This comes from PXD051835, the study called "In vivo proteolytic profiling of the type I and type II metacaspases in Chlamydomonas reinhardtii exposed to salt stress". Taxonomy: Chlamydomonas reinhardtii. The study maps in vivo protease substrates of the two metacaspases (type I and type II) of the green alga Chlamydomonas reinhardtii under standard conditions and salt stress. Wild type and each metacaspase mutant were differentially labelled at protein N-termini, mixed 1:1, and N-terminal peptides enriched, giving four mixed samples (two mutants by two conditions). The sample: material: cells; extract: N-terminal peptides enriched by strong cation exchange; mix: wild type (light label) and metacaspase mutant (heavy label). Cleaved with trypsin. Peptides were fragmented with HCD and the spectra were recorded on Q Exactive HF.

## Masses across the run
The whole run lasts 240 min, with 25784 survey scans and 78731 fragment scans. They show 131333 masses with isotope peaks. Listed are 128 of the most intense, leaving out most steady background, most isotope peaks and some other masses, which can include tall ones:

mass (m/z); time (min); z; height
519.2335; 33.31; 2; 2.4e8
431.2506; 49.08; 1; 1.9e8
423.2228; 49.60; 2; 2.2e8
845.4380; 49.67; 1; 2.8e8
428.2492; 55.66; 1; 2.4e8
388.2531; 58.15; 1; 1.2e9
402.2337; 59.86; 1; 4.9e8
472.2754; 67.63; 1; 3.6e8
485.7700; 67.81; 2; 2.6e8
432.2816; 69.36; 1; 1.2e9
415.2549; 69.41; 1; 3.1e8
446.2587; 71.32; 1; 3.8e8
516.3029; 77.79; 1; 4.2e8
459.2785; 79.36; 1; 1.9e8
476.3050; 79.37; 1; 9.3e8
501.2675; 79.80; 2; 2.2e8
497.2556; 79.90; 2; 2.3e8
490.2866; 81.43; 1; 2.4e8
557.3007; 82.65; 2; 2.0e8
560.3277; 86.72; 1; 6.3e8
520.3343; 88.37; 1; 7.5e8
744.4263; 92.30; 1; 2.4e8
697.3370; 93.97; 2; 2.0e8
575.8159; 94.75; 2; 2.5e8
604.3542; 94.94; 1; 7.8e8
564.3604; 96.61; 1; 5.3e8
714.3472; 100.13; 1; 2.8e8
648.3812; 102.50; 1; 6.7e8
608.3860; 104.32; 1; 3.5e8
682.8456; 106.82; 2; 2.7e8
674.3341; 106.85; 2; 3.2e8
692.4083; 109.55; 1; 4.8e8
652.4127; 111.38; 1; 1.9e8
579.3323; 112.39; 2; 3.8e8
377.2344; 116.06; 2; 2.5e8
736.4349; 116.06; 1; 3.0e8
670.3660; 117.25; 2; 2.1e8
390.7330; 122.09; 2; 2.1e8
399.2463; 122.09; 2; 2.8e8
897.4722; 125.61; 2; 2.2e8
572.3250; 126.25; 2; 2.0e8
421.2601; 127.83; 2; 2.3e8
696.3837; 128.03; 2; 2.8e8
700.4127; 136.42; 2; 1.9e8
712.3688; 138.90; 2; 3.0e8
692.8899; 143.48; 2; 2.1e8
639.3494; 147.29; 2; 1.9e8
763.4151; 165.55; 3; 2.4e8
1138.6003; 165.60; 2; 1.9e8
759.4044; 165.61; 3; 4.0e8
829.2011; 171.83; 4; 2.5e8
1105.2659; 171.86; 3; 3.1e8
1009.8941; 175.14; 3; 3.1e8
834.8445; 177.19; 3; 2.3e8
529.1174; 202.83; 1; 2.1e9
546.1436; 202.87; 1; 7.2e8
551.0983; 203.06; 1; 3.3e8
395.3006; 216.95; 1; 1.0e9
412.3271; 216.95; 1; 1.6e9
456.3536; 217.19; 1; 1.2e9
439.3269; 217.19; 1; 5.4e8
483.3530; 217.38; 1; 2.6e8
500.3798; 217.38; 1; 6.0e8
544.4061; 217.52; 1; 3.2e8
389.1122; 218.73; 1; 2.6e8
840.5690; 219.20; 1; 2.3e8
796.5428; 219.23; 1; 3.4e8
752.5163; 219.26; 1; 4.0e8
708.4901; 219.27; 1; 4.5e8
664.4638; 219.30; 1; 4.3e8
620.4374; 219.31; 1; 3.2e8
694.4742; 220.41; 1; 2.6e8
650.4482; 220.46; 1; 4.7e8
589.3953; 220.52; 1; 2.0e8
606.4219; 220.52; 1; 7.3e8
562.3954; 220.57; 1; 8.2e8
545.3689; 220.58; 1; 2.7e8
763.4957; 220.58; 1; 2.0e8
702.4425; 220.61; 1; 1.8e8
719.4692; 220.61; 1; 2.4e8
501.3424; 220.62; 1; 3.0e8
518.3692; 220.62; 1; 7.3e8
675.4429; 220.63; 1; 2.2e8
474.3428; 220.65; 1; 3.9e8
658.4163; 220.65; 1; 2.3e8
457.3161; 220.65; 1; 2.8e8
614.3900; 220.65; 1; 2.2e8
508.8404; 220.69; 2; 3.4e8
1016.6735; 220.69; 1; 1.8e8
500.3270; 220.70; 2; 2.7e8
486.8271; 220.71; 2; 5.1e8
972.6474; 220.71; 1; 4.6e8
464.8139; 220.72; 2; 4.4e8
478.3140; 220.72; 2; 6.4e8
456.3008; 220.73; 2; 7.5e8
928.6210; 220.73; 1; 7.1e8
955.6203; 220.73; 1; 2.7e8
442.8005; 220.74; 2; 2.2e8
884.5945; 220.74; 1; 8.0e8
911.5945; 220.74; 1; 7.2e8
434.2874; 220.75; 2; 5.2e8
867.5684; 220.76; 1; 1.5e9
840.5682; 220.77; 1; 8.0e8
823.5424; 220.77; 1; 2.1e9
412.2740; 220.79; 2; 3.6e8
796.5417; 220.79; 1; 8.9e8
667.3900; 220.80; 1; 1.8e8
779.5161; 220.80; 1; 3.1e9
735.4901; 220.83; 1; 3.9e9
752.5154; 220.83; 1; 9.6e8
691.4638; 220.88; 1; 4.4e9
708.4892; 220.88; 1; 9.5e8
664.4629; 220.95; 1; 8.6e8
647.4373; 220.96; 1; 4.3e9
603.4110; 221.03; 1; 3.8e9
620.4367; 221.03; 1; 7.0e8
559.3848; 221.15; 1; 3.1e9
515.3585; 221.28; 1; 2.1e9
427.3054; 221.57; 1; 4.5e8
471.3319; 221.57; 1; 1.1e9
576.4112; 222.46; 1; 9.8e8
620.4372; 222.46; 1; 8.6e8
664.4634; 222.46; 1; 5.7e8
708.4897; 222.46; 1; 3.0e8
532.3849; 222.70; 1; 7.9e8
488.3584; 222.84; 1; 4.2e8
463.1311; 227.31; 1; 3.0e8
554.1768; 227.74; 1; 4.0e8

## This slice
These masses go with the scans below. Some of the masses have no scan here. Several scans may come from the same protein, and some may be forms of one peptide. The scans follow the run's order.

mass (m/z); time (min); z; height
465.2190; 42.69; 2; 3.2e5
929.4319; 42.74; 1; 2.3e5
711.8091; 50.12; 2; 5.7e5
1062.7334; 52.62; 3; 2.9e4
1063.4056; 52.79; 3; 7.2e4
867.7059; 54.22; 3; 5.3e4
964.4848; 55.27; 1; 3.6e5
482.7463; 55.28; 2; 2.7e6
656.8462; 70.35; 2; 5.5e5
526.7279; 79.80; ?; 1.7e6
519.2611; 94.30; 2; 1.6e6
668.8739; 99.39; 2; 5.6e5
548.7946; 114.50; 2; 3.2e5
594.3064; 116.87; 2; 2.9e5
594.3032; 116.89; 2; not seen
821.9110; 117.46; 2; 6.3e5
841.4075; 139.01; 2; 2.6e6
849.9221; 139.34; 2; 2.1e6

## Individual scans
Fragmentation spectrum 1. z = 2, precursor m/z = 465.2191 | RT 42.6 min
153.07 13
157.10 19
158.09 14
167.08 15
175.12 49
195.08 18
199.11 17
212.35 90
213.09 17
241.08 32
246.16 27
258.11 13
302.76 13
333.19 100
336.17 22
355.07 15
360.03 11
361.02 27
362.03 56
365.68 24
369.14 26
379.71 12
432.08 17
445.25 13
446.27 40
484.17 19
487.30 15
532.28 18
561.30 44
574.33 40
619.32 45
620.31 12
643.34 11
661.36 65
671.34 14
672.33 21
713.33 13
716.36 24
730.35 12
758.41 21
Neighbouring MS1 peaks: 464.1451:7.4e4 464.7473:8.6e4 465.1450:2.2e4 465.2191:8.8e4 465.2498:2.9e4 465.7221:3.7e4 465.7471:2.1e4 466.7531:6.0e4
Assigned peaks:
y1-17	158.09
y1	175.12
a2	213.09
b2	241.08
y2	246.16
y3	333.19
y6-18^2	336.17
b3	369.14
y4	446.27
b4	484.17
y5	561.30
y6-18	671.34
y6-17	672.33
Call: [-17.0265]-QEQDLSAR (very high)
From: Coatomer subunit beta (CHLRE_04g217921v5, A0A2K3DTG4)

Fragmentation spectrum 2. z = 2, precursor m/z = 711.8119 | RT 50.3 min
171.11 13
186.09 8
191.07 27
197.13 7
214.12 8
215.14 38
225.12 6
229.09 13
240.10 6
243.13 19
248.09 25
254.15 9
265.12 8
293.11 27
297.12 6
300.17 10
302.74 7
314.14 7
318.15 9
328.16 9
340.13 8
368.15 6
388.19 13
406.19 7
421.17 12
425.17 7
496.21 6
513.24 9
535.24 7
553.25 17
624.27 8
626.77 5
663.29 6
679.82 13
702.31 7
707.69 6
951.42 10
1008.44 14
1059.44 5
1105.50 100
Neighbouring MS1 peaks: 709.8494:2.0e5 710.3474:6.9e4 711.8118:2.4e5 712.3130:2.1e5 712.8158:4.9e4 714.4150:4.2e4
Assigned peaks:
y2	191.07
internal VGG	214.12
a2	215.14
b2-18	225.12
internal GGN	229.09
b2	243.13
y3	248.09
internal QGQ	314.14
internal GGNV	328.16
b3-18	388.19
b3	406.19
internal YEQ	421.17
b4	535.24
b5	663.29
b6-18	702.31
b10-17	1059.44
Call: EIYEQGQGGNVGGD (high)
From: Uncharacterized protein (CHLRE_07g341100v5, A0A2K3DKP4)

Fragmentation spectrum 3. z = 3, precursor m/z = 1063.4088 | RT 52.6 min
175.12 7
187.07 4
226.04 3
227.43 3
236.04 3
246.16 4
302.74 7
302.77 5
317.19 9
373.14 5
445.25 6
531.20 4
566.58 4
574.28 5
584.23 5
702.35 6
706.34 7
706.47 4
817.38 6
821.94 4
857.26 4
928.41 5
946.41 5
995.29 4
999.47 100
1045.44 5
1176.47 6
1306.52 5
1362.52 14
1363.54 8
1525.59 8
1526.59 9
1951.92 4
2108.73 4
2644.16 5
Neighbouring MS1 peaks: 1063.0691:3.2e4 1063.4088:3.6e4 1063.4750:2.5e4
Assigned peaks:
y1	175.12
y2	246.16
y3	317.19
internal QED	373.14
y4	445.25
b5	531.20
y5	574.28
b6-18	584.23
y6	702.35
y7	817.38
y8-18	928.41
y8	946.41
y10	1176.47
y12	1362.52
y13	1525.59
y13 iso1	1526.59
b20-17	2108.73
Call: SAQEDAGEADEEENGEYGEDDEDQEQAAR at M+2 (low) / SAQEDAGEADEEEN[+0.9840]GEYGEDDEDQEQAAR at M+1 (very low)
Deamidation and a 13C precursor both add about 1 Da.
From: Essential protein Yae1 N-terminal domain-containing protein (CHLRE_09g388245v5, A0A2K3DDW9)

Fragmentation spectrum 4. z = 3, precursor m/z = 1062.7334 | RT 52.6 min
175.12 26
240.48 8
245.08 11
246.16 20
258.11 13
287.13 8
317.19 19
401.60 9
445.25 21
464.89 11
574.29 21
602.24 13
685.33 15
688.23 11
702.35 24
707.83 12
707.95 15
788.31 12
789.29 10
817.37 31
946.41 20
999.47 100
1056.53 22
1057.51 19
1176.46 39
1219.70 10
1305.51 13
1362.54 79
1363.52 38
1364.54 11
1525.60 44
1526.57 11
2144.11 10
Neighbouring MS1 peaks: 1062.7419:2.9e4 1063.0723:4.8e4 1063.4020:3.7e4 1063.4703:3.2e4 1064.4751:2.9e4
Assigned peaks:
y1	175.12
internal ED	245.08
y2	246.16
internal QE	258.11
b3	287.13
y3	317.19
y4	445.25
y5	574.29
b6	602.24
y6-17	685.33
y6	702.35
b8	788.31
y7	817.37
y8	946.41
y10	1176.46
y11	1305.51
y12	1362.54
y13	1525.60
Call: SAQEDAGEADEEENGEYGEDDEDQEQAAR (very high)
From: Essential protein Yae1 N-terminal domain-containing protein (CHLRE_09g388245v5, A0A2K3DDW9)

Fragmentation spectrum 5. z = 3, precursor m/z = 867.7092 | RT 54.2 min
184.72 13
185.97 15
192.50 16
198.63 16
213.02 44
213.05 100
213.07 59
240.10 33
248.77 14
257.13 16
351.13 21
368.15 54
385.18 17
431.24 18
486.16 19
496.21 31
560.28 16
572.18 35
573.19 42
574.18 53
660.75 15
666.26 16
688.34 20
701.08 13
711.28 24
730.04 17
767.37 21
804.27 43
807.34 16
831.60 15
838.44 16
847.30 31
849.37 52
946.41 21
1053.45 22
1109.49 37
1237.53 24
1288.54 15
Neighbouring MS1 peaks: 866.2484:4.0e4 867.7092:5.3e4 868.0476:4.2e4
Assigned peaks:
b2	240.10
b3-17	351.13
b3	368.15
internal QQQ	385.18
y3	431.24
b4	496.21
y4	560.28
y5	688.34
y7	946.41
y17^2	1053.45
y8	1109.49
y9	1237.53
Call: [-17.0265]-QQQQPAEGEEQQQYEEQEQQR (high)
From: BRCT domain-containing protein (CHLRE_17g700500v5, A0A2K3CNW3)

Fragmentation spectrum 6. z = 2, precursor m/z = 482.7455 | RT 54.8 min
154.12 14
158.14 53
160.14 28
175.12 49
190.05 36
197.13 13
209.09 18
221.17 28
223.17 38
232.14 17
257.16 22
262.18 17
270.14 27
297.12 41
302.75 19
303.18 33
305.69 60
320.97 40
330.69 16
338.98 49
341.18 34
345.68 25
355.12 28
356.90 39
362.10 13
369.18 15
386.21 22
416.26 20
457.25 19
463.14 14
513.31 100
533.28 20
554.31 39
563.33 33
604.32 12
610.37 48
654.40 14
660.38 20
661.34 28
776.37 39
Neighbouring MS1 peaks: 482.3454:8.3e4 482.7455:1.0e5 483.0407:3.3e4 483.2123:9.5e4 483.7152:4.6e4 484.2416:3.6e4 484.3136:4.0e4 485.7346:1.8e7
Assigned peaks:
y1	175.12
y2	232.14
y5^2	257.16
y3	303.18
y6^2	305.69
b3	355.12
y4	416.26
y5	513.31
y6	610.37
Call: [-17.0265]-QENPPLAGR (very high)
From: Splicing factor 3B subunit 3 (CHLRE_08g372800v5, A0A2K3DHC5)

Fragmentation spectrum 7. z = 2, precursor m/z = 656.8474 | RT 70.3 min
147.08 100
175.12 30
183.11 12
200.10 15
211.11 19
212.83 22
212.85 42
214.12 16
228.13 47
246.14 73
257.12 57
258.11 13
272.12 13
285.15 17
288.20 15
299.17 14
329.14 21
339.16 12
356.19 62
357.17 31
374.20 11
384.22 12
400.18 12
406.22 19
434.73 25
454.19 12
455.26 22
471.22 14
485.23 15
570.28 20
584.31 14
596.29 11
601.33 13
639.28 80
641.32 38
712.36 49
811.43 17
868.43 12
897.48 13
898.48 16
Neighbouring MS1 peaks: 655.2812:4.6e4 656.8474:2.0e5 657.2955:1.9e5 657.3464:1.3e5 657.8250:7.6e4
Assigned peaks:
y1	147.08
internal AQ	200.10
b2-17	211.11
internal AAA	214.12
b2	228.13
y2	246.14
internal GAQ	257.12
internal QE	258.11
internal EAA	272.12
internal AAAA	285.15
internal AQV	299.17
internal QEA	329.14
b3-18	339.16
y3-18	356.19
b3	357.17
y3	374.20
internal QEAA	400.18
y5-17	485.23
b6	570.28
y6-17	584.31
y6	601.33
b7	641.32
b8	712.36
b9	811.43
b10	868.43
Call: VQEAAAAAVGAQVQ (very high)
From: Essential protein Yae1 N-terminal domain-containing protein (CHLRE_09g388245v5, A0A2K3DDW9)

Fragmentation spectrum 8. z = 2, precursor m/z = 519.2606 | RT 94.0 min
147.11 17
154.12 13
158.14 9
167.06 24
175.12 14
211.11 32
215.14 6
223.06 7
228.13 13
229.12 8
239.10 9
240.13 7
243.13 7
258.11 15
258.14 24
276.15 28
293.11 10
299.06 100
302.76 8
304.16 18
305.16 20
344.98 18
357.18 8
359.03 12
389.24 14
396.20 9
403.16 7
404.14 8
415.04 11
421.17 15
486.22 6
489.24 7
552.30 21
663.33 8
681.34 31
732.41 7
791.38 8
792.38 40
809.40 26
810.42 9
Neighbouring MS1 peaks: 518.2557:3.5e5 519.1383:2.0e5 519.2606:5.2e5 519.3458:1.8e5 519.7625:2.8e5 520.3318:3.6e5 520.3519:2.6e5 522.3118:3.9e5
Assigned peaks:
y1	147.11
b2-18	211.11
internal IE-28	215.14
internal VQ	228.13
b2	229.12
internal IE	243.13
internal QE	258.11
y2-18	258.14
y2	276.15
internal EY	293.11
b3	357.18
y3	389.24
y6-18^2	396.20
internal QEY-18	403.16
internal QEY	421.17
b4	486.22
y4	552.30
y5-18	663.33
y5	681.34
y6-18	791.38
y6-17	792.38
y6	809.40
Call: [+42.0106]-SVQEYIEK (very high)
From: phosphopyruvate hydratase (CHLRE_12g513200v5, A8JH98)

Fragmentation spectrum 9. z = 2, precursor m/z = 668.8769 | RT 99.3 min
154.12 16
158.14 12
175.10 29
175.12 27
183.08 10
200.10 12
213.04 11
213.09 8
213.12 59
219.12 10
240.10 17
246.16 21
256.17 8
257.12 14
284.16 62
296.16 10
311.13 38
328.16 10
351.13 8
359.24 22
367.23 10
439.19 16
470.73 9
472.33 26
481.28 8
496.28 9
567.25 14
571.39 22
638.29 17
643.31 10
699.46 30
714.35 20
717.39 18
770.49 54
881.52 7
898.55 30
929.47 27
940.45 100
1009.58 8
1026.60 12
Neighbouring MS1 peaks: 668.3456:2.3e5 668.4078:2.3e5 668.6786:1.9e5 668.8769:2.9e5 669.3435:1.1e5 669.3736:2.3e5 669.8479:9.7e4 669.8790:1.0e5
Assigned peaks:
y1	175.12
b2	183.08
internal AQ	200.10
y2	246.16
internal QQ	257.12
b3	311.13
y3	359.24
b4	439.19
y4	472.33
b5	567.25
y5	571.39
b6	638.29
y6	699.46
y7	770.49
y8-17	881.52
y8	898.55
y9-17	1009.58
y9	1026.60
Call: [-17.0265]-QAQQQAQVLLAR (high)
From: Uncharacterized protein (CHLRE_02g087200v5, A0A2K3E0Z2)

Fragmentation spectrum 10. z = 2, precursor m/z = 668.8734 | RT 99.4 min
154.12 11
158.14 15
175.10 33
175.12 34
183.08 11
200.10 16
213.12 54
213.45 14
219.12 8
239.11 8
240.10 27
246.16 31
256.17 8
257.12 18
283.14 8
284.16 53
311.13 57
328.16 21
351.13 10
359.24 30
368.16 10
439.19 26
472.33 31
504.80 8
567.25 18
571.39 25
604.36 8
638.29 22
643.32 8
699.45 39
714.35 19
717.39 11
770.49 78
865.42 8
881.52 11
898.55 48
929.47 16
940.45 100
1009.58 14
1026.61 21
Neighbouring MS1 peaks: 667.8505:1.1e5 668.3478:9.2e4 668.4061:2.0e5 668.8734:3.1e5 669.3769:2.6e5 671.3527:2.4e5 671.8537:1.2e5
Same precursor as scan 9 and at about the same time. The peaks in common include scan 9's y2, y3, y4, y5, y6, y7, y8 and y9.
Assigned peaks:
y1	175.12
b2	183.08
internal AQ	200.10
y2	246.16
internal QQ	257.12
a3	283.14
b3	311.13
internal AQQ	328.16
y3	359.24
b4	439.19
y4	472.33
b5	567.25
y5	571.39
b6	638.29
y6	699.45
y7	770.49
y8-17	881.52
y8	898.55
y9-17	1009.58
y9	1026.61
Call: [-17.0265]-QAQQQAQVLLAR (very high)
From: Uncharacterized protein (CHLRE_02g087200v5, A0A2K3E0Z2)

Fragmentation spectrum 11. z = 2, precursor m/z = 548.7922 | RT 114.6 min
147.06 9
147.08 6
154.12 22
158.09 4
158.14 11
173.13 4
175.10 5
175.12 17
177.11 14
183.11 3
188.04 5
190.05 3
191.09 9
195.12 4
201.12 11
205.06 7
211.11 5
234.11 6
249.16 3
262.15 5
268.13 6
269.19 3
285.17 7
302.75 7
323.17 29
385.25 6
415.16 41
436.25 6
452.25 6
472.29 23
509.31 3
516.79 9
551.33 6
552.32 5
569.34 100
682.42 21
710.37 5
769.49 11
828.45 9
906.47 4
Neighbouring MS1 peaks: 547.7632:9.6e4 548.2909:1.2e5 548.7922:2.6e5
Assigned peaks:
y1-17	158.09
internal LS-28	173.13
y1	175.12
a2	183.11
internal LS	201.12
internal GM[+15.9949]	205.06
b2	211.11
y2	262.15
b3	268.13
y5^2	285.17
b4	415.16
y4	472.29
parent-64^2	516.79
y5-18	551.33
y5-17	552.32
y5	569.34
y6	682.42
Call: [-17.0265]-QVGM[+15.9949]LPPLSR (very high)
From: P-type Cu(+) transporter (CHLRE_11g467795v5, A0A2K3D835)

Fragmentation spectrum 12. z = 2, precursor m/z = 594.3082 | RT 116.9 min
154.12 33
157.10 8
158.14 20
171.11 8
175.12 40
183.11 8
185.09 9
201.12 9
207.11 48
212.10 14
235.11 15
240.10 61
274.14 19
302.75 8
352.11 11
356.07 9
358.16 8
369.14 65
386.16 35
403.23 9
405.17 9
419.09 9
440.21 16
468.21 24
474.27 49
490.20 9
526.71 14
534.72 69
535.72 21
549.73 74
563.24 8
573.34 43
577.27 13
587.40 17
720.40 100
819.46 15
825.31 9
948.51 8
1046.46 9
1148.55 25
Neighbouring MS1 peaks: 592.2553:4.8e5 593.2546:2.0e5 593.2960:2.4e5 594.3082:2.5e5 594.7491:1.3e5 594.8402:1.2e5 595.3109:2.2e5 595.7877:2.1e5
Assigned peaks:
internal VA	171.11
y1	175.12
a2	212.10
b2	240.10
b3-17	352.11
b3	369.14
y3	403.23
a4	440.21
b4	468.21
y4	474.27
y5	573.34
y6	720.40
y7	819.46
y8	948.51
Call: [-17.0265]-QQEVFVAVER (very high)
From: Uncharacterized protein (CHLRE_03g158600v5, A0A2K3DW79)

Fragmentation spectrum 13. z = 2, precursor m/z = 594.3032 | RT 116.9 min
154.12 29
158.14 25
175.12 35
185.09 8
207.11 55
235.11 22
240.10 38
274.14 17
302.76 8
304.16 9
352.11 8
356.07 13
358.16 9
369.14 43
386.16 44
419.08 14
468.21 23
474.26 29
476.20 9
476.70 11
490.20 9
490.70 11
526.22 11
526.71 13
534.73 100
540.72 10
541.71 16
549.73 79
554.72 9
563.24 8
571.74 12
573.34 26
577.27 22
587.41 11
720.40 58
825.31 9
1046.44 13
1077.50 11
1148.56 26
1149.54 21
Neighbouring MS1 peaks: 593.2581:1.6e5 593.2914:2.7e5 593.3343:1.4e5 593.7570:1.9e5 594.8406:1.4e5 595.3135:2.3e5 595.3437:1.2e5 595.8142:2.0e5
Same precursor as scan 12 and at about the same time. The peaks in common include that scan's b2, b3, b4, y1, y4, y5 and y6.
Assigned peaks:
y1	175.12
b2	240.10
y2	304.16
b3-17	352.11
b3	369.14
b4	468.21
y4	474.26
y5	573.34
y6	720.40
Call: [-17.0265]-QQEVFVAVER (very high)
From: Uncharacterized protein (CHLRE_03g158600v5, A0A2K3DW79)

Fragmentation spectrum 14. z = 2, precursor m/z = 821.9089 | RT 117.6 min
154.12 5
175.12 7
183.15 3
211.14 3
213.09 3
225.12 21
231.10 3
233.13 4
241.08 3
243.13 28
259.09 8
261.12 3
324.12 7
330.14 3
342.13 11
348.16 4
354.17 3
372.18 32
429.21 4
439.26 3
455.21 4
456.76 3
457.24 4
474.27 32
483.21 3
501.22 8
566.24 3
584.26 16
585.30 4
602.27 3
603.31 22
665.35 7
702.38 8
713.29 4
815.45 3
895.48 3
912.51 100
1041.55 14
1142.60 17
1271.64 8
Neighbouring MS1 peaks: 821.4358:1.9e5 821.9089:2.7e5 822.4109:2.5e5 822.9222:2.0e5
Assigned peaks:
y1	175.12
internal PL-28	183.15
internal PL	211.14
internal ET-18	213.09
b2-18	225.12
internal ET	231.10
internal EE-18	241.08
b2	243.13
internal EE	259.09
b3-18	354.17
b3	372.18
y8^2	456.76
y4-17	457.24
y4	474.27
b4-18	483.21
b4	501.22
b5-18	584.26
y5-18	585.30
b5	602.27
y5	603.31
y6	702.38
b6-18	713.29
y7	815.45
y8-17	895.48
y8	912.51
y9	1041.55
y10	1142.60
y11	1271.64
Call: [+42.0106]-SLEETEPLVEPTTR (very high)
From: PDZ domain-containing protein (CHLRE_03g180650v5, A0A2K3DXQ8)

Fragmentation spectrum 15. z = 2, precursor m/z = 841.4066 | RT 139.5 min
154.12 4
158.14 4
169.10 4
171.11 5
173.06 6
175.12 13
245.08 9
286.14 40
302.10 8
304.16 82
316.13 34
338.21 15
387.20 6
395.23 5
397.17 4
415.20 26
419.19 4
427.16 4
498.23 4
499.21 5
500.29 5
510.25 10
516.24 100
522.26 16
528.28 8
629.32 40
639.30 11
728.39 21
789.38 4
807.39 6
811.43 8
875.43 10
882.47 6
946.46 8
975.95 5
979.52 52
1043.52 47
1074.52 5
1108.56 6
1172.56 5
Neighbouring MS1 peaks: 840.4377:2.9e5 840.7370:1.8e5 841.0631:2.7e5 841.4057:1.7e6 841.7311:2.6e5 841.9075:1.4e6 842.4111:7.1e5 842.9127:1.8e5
Assigned peaks:
internal PA	169.10
internal LG	171.11
internal GD	173.06
y1	175.12
internal DE	245.08
internal LGD	286.14
internal GDE	302.10
y2	304.16
internal PAM[+15.9949]	316.13
b3	338.21
b4	395.23
y3	419.19
y4-18	498.23
y4-17	499.21
b5	510.25
y4	516.24
y9^2	522.26
internal PAM[+15.9949]VL	528.28
y5	629.32
b6	639.30
y6	728.39
b8-18	789.38
b8	807.39
y7-64	811.43
y7	875.43
y8-64	882.47
y8	946.46
y9-64	979.52
y9	1043.52
y10-64	1108.56
y10	1172.56
Call: [-17.0265]-QILGDEPAM[+15.9949]VLPDER (very high)
From: Mitochondrial NADH:ubiquinone oxidoreductase 13 kDa subunit (CHLRE_03g204650v5, Q6QIV9)

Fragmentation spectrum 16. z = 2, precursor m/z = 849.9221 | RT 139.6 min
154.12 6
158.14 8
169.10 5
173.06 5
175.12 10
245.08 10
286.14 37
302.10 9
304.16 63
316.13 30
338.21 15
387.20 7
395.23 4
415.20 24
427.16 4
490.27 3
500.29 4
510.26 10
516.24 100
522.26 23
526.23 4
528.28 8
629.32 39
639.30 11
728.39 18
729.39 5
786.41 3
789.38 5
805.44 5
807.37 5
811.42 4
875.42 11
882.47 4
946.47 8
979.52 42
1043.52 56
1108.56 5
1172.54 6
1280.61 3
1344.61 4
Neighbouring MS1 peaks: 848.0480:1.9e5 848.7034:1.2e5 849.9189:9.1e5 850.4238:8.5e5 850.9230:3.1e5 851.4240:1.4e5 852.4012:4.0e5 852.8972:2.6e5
Compared with scan 15, the neutral mass is about 17.03 Da heavier. The peaks in common include that scan's y2, y4, y5, y6, y7, y8, y9 and y9^2.
Assigned peaks:
internal PA	169.10
internal GD	173.06
y1	175.12
internal DE	245.08
internal LGD	286.14
internal GDE	302.10
y2	304.16
internal PAM[+15.9949]	316.13
b3-17	338.21
b4-17	395.23
y9-64^2	490.27
b5-17	510.26
y4	516.24
y9^2	522.26
internal PAM[+15.9949]VL	528.28
y5	629.32
b6-17	639.30
y6	728.39
y7	875.42
y8-64	882.47
y8	946.47
y9-64	979.52
y9	1043.52
y10-64	1108.56
y12-64	1280.61
y12	1344.61
Call: QILGDEPAM[+15.9949]VLPDER (very high)
From: Mitochondrial NADH:ubiquinone oxidoreductase 13 kDa subunit (CHLRE_03g204650v5, Q6QIV9)

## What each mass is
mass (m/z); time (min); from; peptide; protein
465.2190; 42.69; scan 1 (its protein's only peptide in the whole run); [-17.0265]-QEQDLSAR; Coatomer subunit beta (A0A2K3DTG4) (rests on one peptide)
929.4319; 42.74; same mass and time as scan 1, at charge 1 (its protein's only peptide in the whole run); [-17.0265]-QEQDLSAR; Coatomer subunit beta (A0A2K3DTG4) (rests on one peptide)
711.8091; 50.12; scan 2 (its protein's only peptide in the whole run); EIYEQGQGGNVGGD; Uncharacterized protein (A0A2K3DKP4) (rests on one peptide)
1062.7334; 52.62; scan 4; SAQEDAGEADEEENGEYGEDDEDQEQAAR; Essential protein Yae1 N-terminal domain-containing protein (A0A2K3DDW9)
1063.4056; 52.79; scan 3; SAQEDAGEADEEENGEYGEDDEDQEQAAR at M+2 (uncertain); Essential protein Yae1 N-terminal domain-containing protein (A0A2K3DDW9)
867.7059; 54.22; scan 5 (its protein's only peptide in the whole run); [-17.0265]-QQQQPAEGEEQQQYEEQEQQR; BRCT domain-containing protein (A0A2K3CNW3) (rests on one peptide)
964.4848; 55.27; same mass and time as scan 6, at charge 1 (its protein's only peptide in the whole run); [-17.0265]-QENPPLAGR; Splicing factor 3B subunit 3 (A0A2K3DHC5) (rests on one peptide)
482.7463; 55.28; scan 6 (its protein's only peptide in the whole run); [-17.0265]-QENPPLAGR; Splicing factor 3B subunit 3 (A0A2K3DHC5) (rests on one peptide)
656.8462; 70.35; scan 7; VQEAAAAAVGAQVQ; Essential protein Yae1 N-terminal domain-containing protein (A0A2K3DDW9)
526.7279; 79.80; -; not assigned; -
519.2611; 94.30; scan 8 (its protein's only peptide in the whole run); [+42.0106]-SVQEYIEK; phosphopyruvate hydratase (A8JH98) (rests on one peptide)
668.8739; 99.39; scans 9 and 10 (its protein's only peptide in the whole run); [-17.0265]-QAQQQAQVLLAR; Uncharacterized protein (A0A2K3E0Z2) (rests on one peptide)
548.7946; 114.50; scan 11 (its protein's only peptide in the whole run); [-17.0265]-QVGM[+15.9949]LPPLSR; P-type Cu(+) transporter (A0A2K3D835) (rests on one peptide)
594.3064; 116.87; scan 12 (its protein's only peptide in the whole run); [-17.0265]-QQEVFVAVER; Uncharacterized protein (A0A2K3DW79) (rests on one peptide)
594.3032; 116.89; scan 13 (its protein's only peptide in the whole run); [-17.0265]-QQEVFVAVER; Uncharacterized protein (A0A2K3DW79) (rests on one peptide)
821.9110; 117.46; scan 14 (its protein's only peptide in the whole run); [+42.0106]-SLEETEPLVEPTTR; PDZ domain-containing protein (A0A2K3DXQ8) (rests on one peptide)
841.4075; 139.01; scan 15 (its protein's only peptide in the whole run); [-17.0265]-QILGDEPAM[+15.9949]VLPDER; Mitochondrial NADH:ubiquinone oxidoreductase 13 kDa subunit (Q6QIV9) (rests on one peptide)
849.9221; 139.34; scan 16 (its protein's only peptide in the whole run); QILGDEPAM[+15.9949]VLPDER; Mitochondrial NADH:ubiquinone oxidoreductase 13 kDa subunit (Q6QIV9) (rests on one peptide)

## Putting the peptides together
- Scans 3, 4 and 7: 2 peptides of Essential protein Yae1 N-terminal domain-containing protein (CHLRE_09g388245v5, A0A2K3DDW9). These scans cover residues 172-200 and 334-347 of its 347 residues.